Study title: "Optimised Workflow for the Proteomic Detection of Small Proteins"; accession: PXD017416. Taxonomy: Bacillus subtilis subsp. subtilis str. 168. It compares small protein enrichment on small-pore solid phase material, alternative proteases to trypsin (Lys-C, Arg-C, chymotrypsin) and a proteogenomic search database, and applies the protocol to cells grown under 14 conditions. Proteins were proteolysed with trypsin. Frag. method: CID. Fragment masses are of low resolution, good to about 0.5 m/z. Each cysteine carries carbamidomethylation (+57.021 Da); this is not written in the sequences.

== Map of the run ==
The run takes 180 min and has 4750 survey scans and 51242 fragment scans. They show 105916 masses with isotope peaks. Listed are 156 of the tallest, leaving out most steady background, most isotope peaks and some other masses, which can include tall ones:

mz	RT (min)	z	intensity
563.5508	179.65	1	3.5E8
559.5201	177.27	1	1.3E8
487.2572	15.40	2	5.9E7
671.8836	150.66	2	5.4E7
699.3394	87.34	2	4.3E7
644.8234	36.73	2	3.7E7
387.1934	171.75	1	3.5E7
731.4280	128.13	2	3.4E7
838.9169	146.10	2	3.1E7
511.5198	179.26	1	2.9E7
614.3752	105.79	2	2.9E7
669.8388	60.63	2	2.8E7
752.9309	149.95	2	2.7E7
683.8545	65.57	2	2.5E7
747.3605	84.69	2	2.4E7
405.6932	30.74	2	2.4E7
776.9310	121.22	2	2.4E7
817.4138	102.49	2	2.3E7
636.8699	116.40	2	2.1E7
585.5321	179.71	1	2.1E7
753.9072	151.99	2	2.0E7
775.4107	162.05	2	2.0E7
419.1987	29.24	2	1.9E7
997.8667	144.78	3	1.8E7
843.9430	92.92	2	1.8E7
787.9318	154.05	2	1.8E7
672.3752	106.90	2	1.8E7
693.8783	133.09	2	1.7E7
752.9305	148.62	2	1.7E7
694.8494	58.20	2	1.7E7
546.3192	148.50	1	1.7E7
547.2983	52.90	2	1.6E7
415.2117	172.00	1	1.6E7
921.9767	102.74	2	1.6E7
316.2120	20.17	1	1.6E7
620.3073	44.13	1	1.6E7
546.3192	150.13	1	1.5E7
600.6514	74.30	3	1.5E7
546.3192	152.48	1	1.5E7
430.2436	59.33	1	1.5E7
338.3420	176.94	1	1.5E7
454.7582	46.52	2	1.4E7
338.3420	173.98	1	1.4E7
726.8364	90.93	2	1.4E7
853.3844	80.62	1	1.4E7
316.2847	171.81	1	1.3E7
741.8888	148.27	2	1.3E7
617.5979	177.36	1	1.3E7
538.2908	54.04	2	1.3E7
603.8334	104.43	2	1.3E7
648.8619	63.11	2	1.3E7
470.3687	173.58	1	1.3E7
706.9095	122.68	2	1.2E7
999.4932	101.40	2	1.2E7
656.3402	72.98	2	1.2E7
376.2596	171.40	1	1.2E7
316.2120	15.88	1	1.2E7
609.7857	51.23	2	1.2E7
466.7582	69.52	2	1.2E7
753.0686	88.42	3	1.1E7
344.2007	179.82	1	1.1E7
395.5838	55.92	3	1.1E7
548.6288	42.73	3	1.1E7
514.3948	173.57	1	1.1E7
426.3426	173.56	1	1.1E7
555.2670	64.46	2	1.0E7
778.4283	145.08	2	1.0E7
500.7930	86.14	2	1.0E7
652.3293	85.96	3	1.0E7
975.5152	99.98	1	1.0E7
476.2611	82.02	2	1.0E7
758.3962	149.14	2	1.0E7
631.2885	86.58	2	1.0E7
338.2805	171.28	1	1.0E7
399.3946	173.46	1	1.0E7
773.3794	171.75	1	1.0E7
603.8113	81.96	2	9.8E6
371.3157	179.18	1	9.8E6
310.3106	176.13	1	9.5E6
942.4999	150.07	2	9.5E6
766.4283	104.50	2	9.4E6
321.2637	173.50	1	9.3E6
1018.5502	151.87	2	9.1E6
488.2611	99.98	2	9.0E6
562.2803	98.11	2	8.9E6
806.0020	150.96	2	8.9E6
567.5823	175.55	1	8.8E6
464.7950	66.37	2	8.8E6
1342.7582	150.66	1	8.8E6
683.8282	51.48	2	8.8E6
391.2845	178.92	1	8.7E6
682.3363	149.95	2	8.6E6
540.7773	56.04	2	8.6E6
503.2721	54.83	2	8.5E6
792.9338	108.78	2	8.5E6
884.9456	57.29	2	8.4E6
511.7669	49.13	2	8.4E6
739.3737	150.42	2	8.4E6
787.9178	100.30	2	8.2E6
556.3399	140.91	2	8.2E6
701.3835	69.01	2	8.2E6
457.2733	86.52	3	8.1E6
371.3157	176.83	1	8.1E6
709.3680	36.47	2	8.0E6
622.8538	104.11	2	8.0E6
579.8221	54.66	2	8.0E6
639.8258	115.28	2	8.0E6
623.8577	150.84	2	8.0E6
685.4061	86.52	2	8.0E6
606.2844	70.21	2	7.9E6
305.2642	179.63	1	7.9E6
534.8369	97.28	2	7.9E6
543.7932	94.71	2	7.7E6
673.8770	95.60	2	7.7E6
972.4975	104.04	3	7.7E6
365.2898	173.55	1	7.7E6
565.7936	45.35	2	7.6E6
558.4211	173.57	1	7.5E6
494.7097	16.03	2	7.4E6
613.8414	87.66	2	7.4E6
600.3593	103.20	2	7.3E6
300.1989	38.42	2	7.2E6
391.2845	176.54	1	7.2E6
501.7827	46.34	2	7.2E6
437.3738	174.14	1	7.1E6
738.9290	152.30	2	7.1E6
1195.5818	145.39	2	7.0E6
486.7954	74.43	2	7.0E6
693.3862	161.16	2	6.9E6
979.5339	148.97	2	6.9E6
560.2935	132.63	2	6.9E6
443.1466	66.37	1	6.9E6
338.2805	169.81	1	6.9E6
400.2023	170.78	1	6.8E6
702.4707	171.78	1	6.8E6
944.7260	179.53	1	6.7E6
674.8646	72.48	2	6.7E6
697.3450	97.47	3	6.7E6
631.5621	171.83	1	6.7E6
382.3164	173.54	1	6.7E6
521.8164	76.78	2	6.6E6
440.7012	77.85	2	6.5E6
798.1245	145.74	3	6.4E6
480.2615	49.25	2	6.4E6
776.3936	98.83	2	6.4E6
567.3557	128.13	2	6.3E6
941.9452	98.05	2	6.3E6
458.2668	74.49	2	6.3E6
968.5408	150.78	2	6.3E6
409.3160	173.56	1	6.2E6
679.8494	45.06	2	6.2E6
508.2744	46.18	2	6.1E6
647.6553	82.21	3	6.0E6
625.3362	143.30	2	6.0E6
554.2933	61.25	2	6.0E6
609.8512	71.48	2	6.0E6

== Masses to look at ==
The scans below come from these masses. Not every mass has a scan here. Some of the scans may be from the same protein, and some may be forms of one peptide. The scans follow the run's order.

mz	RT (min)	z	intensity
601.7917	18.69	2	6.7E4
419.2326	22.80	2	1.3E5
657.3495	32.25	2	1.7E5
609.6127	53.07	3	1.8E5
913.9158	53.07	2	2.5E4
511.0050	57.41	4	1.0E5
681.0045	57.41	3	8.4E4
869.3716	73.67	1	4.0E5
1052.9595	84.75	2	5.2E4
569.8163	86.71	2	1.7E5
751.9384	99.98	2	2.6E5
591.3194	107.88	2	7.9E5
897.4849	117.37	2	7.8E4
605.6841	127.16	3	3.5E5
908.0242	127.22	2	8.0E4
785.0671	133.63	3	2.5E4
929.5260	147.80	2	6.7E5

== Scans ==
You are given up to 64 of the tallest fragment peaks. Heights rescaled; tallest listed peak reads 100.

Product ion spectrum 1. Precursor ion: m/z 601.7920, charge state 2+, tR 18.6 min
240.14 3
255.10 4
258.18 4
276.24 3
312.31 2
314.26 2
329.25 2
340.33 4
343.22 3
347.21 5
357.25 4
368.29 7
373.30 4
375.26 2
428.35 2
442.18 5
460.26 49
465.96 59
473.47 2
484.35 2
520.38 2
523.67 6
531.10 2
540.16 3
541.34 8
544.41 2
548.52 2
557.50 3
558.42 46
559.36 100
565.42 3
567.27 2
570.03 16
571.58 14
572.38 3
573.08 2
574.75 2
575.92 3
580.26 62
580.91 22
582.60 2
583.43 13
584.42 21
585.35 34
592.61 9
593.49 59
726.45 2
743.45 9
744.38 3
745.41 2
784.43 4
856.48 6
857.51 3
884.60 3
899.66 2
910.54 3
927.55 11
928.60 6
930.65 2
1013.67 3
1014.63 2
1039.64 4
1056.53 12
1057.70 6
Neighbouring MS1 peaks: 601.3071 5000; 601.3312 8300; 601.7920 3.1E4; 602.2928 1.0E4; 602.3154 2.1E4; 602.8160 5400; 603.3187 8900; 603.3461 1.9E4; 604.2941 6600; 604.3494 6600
Assigned peaks: 465.96 = y8++ | 460.26 = y4 | 1056.53 = b9 | 927.55 = b8 | 592.61 = p-H2O++ | 743.45 = b6 | 1057.70 = b9 iso1 | 928.60 = b8 iso1 | 347.21 = y3 | 255.10 = b2-H2O | 1039.64 = b9-NH3 | 258.18 = y2-H2O | 910.54 = b8-NH3 | 276.24 = y2 | 744.38 = b6 iso1 | 930.65 = y8 | 329.25 = y3-H2O
Possible sequences: {"(+43.01)-NDGQRELAEK": "good"}
From: Proline--tRNA ligase (proS, O31755)

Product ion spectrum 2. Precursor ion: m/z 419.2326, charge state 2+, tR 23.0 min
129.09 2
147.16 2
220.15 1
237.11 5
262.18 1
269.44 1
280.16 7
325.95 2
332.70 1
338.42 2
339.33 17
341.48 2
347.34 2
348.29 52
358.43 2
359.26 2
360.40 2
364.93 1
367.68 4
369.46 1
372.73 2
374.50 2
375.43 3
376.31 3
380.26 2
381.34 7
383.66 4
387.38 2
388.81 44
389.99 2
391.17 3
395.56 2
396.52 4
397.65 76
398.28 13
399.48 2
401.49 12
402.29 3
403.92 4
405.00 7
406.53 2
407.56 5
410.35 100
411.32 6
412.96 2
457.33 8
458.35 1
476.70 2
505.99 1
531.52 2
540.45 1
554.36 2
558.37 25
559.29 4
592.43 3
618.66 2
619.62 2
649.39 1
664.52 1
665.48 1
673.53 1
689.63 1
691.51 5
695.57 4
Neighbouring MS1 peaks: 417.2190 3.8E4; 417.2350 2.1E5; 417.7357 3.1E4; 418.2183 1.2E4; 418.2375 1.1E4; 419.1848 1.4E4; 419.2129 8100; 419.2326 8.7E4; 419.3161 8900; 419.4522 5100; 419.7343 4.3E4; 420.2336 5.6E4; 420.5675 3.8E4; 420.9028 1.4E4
Assigned peaks: 410.35 = p-H2O++ | 348.29 = y6++ | 558.37 = y5 | 339.33 = y6-H2O++ | 457.33 = y4 | 280.16 = b2 | 381.34 = b3 | 691.51 = b6 | 559.29 = y5 iso1 | 695.57 = y6 | 592.43 = b5 | 147.16 = y1 | 129.09 = y1-H2O | 458.35 = y4 iso1
Possible sequences: {"(+43.01)-VHTPNVK": "good"}
From: Proline--tRNA ligase (proS, O31755)

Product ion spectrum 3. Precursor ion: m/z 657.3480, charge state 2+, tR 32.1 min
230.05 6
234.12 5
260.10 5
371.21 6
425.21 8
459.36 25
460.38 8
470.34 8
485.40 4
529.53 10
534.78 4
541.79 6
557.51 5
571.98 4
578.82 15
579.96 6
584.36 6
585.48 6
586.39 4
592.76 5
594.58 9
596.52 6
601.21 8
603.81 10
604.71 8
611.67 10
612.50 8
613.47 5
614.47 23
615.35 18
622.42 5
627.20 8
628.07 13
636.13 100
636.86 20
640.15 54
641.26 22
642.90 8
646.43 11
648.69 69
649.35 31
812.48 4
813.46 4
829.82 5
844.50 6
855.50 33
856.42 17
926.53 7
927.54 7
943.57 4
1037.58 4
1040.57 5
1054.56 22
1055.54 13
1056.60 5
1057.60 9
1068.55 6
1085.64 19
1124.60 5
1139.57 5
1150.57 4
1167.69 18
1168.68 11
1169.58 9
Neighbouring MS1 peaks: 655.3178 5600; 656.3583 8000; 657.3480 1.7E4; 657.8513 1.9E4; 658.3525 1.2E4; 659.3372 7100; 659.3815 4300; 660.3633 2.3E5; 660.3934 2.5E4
Assigned peaks: 648.69 = p-H2O++ | 855.50 = b7 | 459.36 = y4 | 1054.56 = b9 | 1167.69 = b10 | 856.42 = b7 iso1 | 578.82 = y10++ | 1055.54 = b9 iso1 | 1168.68 = b10 iso1 | 529.53 = y9++ | 1057.60 = y9 | 470.34 = b4 | 460.38 = y4 iso1 | 844.50 = y7 | 371.21 = b3 | 584.36 = b5 | 1040.57 = y9-NH3 | 1037.58 = b9-NH3 | 1150.57 = b10-NH3 | 943.57 = y8
Possible sequences: {"(+43.01)-NVNVNRDAQIK": "good"}
From: Proline--tRNA ligase (proS, O31755)

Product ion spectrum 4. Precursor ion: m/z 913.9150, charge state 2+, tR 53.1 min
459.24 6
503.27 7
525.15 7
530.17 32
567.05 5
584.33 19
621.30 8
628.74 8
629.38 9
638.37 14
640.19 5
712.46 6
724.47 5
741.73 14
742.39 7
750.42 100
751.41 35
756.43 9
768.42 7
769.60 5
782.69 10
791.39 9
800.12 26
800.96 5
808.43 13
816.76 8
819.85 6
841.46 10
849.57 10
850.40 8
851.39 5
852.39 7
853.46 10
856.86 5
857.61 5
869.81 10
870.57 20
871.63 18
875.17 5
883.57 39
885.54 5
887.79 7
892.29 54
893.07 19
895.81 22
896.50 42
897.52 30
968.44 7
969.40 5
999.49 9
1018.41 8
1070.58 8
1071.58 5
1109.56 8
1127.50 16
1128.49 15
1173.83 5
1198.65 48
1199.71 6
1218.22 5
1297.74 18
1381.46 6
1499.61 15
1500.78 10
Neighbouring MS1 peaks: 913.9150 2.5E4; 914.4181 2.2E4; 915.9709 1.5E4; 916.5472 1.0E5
Assigned peaks: 1198.65 = y11 | 530.17 = b5 | 584.33 = y4 | 1297.74 = y12 | 1127.50 = y10 | 1499.61 = b15-H2O | 741.73 = y14++ | 1500.78 = b15-H2O iso1 | 756.43 = y6 | 791.39 = y15++ | 629.38 = b6 | 999.49 = y8 | 1070.58 = y9 | 1109.56 = y10-H2O | 1199.71 = y11 iso1 | 459.24 = b4 | 885.54 = y7 | 856.86 = y16++
Possible sequences: {"(+43.01)-AMVNAVAGANEGDHHYK": "good"}
From: Proline--tRNA ligase (proS, O31755)

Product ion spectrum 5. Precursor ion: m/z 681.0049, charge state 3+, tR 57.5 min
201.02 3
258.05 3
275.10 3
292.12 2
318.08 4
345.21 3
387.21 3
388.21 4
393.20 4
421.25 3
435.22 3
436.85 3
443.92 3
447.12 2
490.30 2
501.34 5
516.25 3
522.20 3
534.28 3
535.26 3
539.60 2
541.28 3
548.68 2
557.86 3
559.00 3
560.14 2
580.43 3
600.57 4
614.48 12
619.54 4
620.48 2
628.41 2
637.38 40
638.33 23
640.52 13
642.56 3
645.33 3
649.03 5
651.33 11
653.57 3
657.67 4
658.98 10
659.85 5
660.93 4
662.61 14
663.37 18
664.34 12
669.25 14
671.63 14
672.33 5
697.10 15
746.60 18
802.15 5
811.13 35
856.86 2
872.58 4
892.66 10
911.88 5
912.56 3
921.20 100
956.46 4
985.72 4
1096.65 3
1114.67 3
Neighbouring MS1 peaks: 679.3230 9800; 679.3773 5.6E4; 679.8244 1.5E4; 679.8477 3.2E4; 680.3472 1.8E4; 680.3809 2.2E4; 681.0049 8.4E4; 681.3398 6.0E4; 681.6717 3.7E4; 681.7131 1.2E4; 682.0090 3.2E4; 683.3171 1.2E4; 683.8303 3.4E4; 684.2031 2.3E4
Assigned peaks: 921.20 = y16++ | 811.13 = y14++ | 746.60 = y13++ | 697.10 = y12++ | 640.52 = y11++ | 614.48 = y16+++ | 651.33 = y17-H2O+++ | 892.66 = y15++ | 658.98 = y6 | 649.03 = b6 | 659.85 = y6 iso1 | 201.02 = b2 | 258.05 = b3
Possible sequences: {"AEGYEVLYDDRAERAGVK": "firm"}
From: Proline--tRNA ligase (proS, O31755)

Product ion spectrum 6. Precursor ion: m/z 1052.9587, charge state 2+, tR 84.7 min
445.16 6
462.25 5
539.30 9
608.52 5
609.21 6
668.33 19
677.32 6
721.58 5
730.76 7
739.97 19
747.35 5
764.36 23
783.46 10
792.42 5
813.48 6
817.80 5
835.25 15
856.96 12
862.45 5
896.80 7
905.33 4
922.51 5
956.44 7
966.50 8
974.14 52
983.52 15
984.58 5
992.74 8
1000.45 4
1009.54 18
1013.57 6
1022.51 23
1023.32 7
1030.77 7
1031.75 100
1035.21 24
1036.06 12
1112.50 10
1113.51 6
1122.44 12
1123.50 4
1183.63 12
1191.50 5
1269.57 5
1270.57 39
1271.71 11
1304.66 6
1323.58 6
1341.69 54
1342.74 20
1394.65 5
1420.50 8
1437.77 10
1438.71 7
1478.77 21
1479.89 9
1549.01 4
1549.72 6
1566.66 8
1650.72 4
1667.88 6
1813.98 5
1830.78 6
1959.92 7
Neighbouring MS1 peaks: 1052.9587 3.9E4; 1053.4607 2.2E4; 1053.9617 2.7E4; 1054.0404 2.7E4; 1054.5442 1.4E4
Assigned peaks: 1341.69 = y12 | 974.14 = y17++ | 1270.57 = y11 | 764.36 = b6 | 1478.77 = y13 | 1342.74 = y12 iso1 | 739.97 = y13++ | 668.33 = y5 | 983.52 = y8 | 835.25 = b7 | 856.96 = y15++ | 1183.63 = y10 | 1122.44 = b10 | 1271.71 = y11 iso1 | 783.46 = y6 | 1112.50 = y9 | 1437.77 = b13 | 1479.89 = y13 iso1 | 539.30 = y4 | 1566.66 = b14 | 966.50 = y8-NH3 | 1438.71 = b13 iso1 | 1830.78 = b16 | 813.48 = y14++ | 1304.66 = b12-H2O | 1323.58 = y12-H2O | 609.21 = b5-H2O | 1667.88 = b15 | 1113.51 = y9 iso1 | 922.51 = b8 | 747.35 = b6-NH3 | 984.58 = y8 iso1 | 1191.50 = b11-H2O | 462.25 = b4-H2O | 1650.72 = b15-NH3 | 1123.50 = b10 iso1
Possible sequences: {"(+43.01)-DAYSFHASAESLDETYQK": "good"}
From: Proline--tRNA ligase (proS, O31755)

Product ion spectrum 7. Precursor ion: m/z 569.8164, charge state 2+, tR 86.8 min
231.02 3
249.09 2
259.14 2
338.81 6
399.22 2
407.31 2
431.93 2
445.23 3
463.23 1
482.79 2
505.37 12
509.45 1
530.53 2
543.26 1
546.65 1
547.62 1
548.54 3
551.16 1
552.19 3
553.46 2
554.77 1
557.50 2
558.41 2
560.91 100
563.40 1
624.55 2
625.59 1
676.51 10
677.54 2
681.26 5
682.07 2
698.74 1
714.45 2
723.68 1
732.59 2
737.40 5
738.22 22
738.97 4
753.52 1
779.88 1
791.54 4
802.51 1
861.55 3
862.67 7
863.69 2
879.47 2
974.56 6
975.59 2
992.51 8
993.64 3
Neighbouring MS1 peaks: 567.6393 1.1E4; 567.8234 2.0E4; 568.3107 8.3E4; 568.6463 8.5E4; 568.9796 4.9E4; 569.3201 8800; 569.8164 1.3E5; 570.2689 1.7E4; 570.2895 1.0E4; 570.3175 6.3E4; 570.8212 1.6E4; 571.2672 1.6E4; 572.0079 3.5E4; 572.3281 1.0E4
Assigned peaks: 560.91 = p-H2O++ | 505.37 = y8++ | 676.51 = y5 | 992.51 = b8 | 862.67 = y7 | 974.56 = b8-H2O | 338.81 = y5++ | 791.54 = y6 | 861.55 = b7-H2O | 445.23 = b4-H2O | 993.64 = b8 iso1 | 714.45 = b6-H2O | 249.09 = a2 | 879.47 = b7 | 863.69 = y7 iso1 | 677.54 = y5 iso1 | 463.23 = b4
Possible sequences: {"EFADLRFIK": "firm"}
From: Proline--tRNA ligase (proS, O31755)

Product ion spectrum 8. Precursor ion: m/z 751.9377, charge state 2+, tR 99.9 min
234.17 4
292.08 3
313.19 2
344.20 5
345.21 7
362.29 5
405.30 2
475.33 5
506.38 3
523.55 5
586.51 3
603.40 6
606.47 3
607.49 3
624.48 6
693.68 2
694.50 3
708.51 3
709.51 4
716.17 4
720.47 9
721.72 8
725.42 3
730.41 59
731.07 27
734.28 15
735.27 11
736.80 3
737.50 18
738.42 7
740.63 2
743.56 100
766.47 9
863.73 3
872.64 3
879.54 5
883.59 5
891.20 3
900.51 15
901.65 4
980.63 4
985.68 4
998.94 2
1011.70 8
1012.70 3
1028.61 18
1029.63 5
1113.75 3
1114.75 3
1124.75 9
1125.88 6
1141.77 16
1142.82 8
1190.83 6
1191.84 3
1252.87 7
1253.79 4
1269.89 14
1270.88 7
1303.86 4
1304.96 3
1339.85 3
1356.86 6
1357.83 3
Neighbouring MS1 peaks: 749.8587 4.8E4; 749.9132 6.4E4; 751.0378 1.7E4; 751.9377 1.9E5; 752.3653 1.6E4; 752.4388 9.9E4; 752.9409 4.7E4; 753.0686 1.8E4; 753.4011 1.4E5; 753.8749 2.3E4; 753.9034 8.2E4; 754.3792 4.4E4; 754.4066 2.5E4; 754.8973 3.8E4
Assigned peaks: 737.50 = b6 | 1028.61 = b8 | 1141.77 = b9 | 900.51 = b7 | 1269.89 = b10 | 1124.75 = b9-NH3 | 720.47 = b6-NH3 | 766.47 = y6 | 1011.70 = b8-NH3 | 1142.82 = b9 iso1 | 1252.87 = b10-NH3 | 345.21 = y3-NH3 | 738.42 = b6 iso1 | 1270.88 = b10 iso1 | 603.40 = y5 | 1190.83 = y10 | 1125.88 = b9-NH3 iso1 | 1356.86 = b11 | 624.48 = b5 | 362.29 = y3 | 879.54 = y7 | 523.55 = b4 | 1029.63 = b8 iso1 | 883.59 = b7-NH3 | 344.20 = y3-H2O | 475.33 = y4 | 709.51 = a6 | 901.65 = b7 iso1 | 1303.86 = y11 | 980.63 = y8 | 1253.79 = b10-NH3 iso1 | 234.17 = y2 | 1339.85 = b11-NH3 | 1357.83 = b11 iso1 | 1113.75 = a9 | 506.38 = b4-NH3 | 1191.84 = y10 iso1 | 872.64 = a7 | 1304.96 = y11 iso1 | 1012.70 = b8-NH3 iso1 | 607.49 = b5-NH3 | 606.47 = b5-H2O | 313.19 = b2
Possible sequences: {"(+43.01)-RLPLTLYQIQSK": "good"}
From: Proline--tRNA ligase (proS, O31755)

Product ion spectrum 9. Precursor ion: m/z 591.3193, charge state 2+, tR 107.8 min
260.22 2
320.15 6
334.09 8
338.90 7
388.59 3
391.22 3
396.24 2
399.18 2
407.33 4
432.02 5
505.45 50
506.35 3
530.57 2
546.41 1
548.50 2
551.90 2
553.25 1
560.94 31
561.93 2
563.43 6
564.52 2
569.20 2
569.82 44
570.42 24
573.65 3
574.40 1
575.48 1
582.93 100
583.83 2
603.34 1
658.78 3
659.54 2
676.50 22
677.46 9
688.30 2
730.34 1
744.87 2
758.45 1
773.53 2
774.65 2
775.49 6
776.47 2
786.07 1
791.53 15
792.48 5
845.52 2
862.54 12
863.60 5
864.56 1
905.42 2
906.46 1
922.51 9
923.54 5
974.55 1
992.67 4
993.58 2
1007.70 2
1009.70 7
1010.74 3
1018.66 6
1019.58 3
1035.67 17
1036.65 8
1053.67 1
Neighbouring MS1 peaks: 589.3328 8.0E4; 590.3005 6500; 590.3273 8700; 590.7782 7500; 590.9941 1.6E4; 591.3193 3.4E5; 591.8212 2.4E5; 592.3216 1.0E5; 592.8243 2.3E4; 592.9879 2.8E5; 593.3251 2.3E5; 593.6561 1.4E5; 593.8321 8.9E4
Compared with scan 7, this peptide measures about 43.01 Da heavier. Recurring here: scan 7's y5, y5++, y6, y7 and y8++. Shifted by that mass: scan 7's b7 to 922.51, b8 to 1035.67.
Assigned peaks: 505.45 = y8++ | 676.50 = y5 | 1035.67 = b8 | 791.53 = y6 | 862.54 = y7 | 922.51 = b7 | 677.46 = y5 iso1 | 1036.65 = b8 iso1 | 1009.70 = y8 | 338.90 = y5++ | 320.15 = b2 | 563.43 = y4 | 775.49 = b6 | 1018.66 = b8-NH3 | 923.54 = b7 iso1 | 863.60 = y7 iso1 | 792.48 = y6 iso1 | 432.02 = y7++ | 992.67 = y8-NH3 | 407.33 = y3 | 1019.58 = b8-NH3 iso1 | 391.22 = b3 | 1010.74 = y8 iso1 | 564.52 = y4 iso1 | 260.22 = y2 | 773.53 = y6-H2O | 845.52 = y7-NH3 | 776.47 = b6 iso1 | 993.58 = y8-NH3 iso1
Possible sequences: {"(+43.01)-EFADLRFIK": "good"}
From: Proline--tRNA ligase (proS, O31755)

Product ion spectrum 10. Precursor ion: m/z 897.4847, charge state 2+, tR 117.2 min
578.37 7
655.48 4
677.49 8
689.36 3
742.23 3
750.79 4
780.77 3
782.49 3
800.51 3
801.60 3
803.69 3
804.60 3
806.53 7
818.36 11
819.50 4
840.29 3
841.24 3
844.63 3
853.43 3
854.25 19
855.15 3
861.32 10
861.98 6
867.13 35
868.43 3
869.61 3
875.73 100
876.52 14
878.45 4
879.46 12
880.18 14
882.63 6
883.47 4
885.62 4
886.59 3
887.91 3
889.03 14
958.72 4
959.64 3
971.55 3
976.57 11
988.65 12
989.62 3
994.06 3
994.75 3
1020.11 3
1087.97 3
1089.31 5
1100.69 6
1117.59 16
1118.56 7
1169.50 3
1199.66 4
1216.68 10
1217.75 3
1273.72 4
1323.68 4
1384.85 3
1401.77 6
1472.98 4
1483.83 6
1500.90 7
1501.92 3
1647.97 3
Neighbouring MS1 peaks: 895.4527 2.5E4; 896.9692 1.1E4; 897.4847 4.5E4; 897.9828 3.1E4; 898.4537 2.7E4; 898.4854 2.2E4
Assigned peaks: 875.73 = b8 | 1117.59 = b10 | 988.65 = b9 | 976.57 = y9 | 818.36 = b7 | 1216.68 = b11 | 677.49 = y6 | 806.53 = y7 | 1500.90 = b14 | 1118.56 = b10 iso1 | 578.37 = y5 | 1100.69 = b10-NH3 | 1401.77 = b13 | 1483.83 = b14-NH3 | 819.50 = b7 iso1 | 1199.66 = b11-NH3 | 1323.68 = y12 | 1273.72 = b12 | 989.62 = b9 iso1 | 1501.92 = b14 iso1 | 689.36 = b6 | 800.51 = b7-H2O | 971.55 = b9-NH3 | 1647.97 = b15 | 1217.75 = b11 iso1
Possible sequences: {"(+43.01)-GTIRFAEGIEVGQVFK": "fair"}
From: Proline--tRNA ligase (proS, O31755), if the peptide is right

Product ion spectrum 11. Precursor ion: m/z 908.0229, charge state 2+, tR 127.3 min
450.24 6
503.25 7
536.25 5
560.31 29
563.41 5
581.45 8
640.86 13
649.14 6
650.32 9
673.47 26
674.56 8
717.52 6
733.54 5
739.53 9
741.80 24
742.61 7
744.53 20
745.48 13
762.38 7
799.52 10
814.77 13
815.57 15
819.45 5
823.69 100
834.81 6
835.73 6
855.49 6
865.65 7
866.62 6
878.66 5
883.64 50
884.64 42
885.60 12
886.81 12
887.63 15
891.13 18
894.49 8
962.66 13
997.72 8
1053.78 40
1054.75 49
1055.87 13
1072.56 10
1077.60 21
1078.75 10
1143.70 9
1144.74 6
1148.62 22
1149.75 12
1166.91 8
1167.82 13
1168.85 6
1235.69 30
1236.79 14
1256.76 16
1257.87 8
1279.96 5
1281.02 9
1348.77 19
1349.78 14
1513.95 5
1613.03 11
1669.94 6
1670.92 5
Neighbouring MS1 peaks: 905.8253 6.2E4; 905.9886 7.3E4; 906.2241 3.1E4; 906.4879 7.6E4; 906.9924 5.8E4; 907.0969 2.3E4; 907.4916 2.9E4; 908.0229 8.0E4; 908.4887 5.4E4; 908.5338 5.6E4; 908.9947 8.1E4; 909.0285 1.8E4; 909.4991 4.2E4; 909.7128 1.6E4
Assigned peaks: 883.64 = y8 | 1053.78 = y10 | 673.47 = y6 | 741.80 = y14++ | 744.53 = b7-H2O | 640.86 = y12++ or b12-H2O++ | 1166.91 = y11 | 674.56 = y6 iso1 | 865.65 = y8-H2O | 762.38 = b7 | 649.14 = b6 | 819.45 = b8 | 1279.96 = y12 | 536.25 = b5
Possible sequences: {"FADSDLIGLPIRITVGK": "firm"}
From: Proline--tRNA ligase (proS, O31755)

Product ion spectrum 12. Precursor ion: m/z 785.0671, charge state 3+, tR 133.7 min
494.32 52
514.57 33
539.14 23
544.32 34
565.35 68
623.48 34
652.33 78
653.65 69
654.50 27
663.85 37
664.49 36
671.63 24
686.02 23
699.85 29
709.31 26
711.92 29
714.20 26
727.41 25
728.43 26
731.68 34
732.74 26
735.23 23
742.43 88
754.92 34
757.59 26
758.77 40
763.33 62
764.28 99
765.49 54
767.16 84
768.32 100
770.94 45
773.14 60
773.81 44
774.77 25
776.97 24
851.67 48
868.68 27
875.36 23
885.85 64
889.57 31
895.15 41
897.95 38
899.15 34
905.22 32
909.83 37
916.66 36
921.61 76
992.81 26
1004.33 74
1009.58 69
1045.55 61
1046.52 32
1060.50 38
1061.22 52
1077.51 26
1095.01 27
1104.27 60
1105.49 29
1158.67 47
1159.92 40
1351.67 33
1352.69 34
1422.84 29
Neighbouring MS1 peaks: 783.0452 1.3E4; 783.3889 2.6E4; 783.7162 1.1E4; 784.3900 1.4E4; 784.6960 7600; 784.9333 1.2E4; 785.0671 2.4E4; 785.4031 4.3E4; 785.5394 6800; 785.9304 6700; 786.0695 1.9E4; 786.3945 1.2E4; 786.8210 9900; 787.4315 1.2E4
Assigned peaks: 652.33 = y6 | 1004.33 = b18++ | 1009.58 = y9 | 565.35 = y5 | 1045.55 = b9 | 1104.27 = b20++ | 765.49 = y7 | 494.32 = y4 | 851.67 = b15++ | 1158.67 = b10 | 895.15 = b16++ | 1060.50 = b19++ | 623.48 = b11++ | 1046.52 = b9 iso1 | 1095.01 = b20-H2O++ | 728.43 = b6
Possible sequences: {"(+43.01)-IRQTGESTEISVDELSAFISK": "fair"}
From: Proline--tRNA ligase (proS, O31755), if the peptide is right

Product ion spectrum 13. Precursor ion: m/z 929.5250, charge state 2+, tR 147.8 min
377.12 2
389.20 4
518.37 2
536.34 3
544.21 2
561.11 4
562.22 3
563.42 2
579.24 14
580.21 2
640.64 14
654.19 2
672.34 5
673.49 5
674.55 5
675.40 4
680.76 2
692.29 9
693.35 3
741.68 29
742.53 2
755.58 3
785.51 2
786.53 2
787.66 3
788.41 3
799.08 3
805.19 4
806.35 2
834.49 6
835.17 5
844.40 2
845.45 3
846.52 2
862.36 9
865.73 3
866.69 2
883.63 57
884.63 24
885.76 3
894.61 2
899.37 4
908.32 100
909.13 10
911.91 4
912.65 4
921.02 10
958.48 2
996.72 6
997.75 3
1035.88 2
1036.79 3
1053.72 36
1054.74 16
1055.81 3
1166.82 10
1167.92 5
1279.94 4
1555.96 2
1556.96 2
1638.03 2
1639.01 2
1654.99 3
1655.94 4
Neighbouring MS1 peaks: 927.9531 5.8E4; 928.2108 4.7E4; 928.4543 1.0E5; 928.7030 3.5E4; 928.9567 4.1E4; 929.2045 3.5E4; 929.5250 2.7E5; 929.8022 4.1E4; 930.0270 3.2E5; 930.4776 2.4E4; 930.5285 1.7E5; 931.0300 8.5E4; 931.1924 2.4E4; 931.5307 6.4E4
Compared with scan 11, this peptide measures about 43.00 Da heavier. Recurring here: that scan's y6, y8, y10, y11, y12 and y14++. Moved by the same mass: scan 11's b5 to 579.24, b6 to 692.29, b8 to 862.36.
Assigned peaks: 883.63 = y8 | 1053.72 = y10 | 741.68 = y14++ | 884.63 = y8 iso1 | 1054.74 = y10 iso1 | 640.64 = y12++ | 579.24 = b5 | 1166.82 = y11 | 692.29 = b6 | 862.36 = b8 | 996.72 = y9 | 673.49 = y6 | 1167.92 = y11 iso1 | 1279.94 = y12 | 561.11 = b5-H2O | 788.41 = b7-NH3 | 1036.79 = y10-NH3 | 693.35 = b6 iso1 | 1654.99 = b15 | 865.73 = y8-H2O | 845.45 = b8-NH3 | 799.08 = y15++ | 997.75 = y9 iso1 | 580.21 = b5 iso1 | 1638.03 = b15-NH3 | 1555.96 = b14 | 786.53 = y7 | 844.40 = b8-H2O | 1639.01 = b15-NH3 iso1 | 377.12 = b3 | 1556.96 = b14 iso1
Possible sequences: {"(+43.01)-FADSDLIGLPIRITVGK": "fair"}
From: Proline--tRNA ligase (proS, O31755), if the peptide is right

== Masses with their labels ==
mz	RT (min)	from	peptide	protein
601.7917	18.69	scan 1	(+43.01)-NDGQRELAEK	proS
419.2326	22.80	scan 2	(+43.01)-VHTPNVK	proS
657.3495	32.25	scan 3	(+43.01)-NVNVNRDAQIK	proS
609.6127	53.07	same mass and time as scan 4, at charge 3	(+43.01)-AMVNAVAGANEGDHHYK	proS
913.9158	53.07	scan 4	(+43.01)-AMVNAVAGANEGDHHYK	proS
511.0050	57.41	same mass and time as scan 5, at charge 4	AEGYEVLYDDRAERAGVK	proS
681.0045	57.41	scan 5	AEGYEVLYDDRAERAGVK	proS
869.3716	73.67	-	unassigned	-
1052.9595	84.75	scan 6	(+43.01)-DAYSFHASAESLDETYQK	proS
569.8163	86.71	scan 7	EFADLRFIK	proS
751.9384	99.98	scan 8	(+43.01)-RLPLTLYQIQSK	proS
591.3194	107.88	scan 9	(+43.01)-EFADLRFIK	proS
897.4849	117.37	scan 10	(+43.01)-GTIRFAEGIEVGQVFK (uncertain)	proS, if the peptide is right
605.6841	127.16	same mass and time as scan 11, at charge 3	FADSDLIGLPIRITVGK	proS
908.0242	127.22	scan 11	FADSDLIGLPIRITVGK	proS
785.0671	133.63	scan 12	(+43.01)-IRQTGESTEISVDELSAFISK (uncertain)	proS, if the peptide is right
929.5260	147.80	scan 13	(+43.01)-FADSDLIGLPIRITVGK (uncertain)	proS, if the peptide is right

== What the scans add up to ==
- Scans 1, 2, 3, 4, 5, 6, 7, 8, 9 and 11: 9 peptides of Proline--tRNA ligase (proS, O31755). These scans cover residues 127-138, 159-176, 255-261, 352-388, 482-491 and 498-532 of its 564 residues. Scans 10, 12 and 13 may belong here too.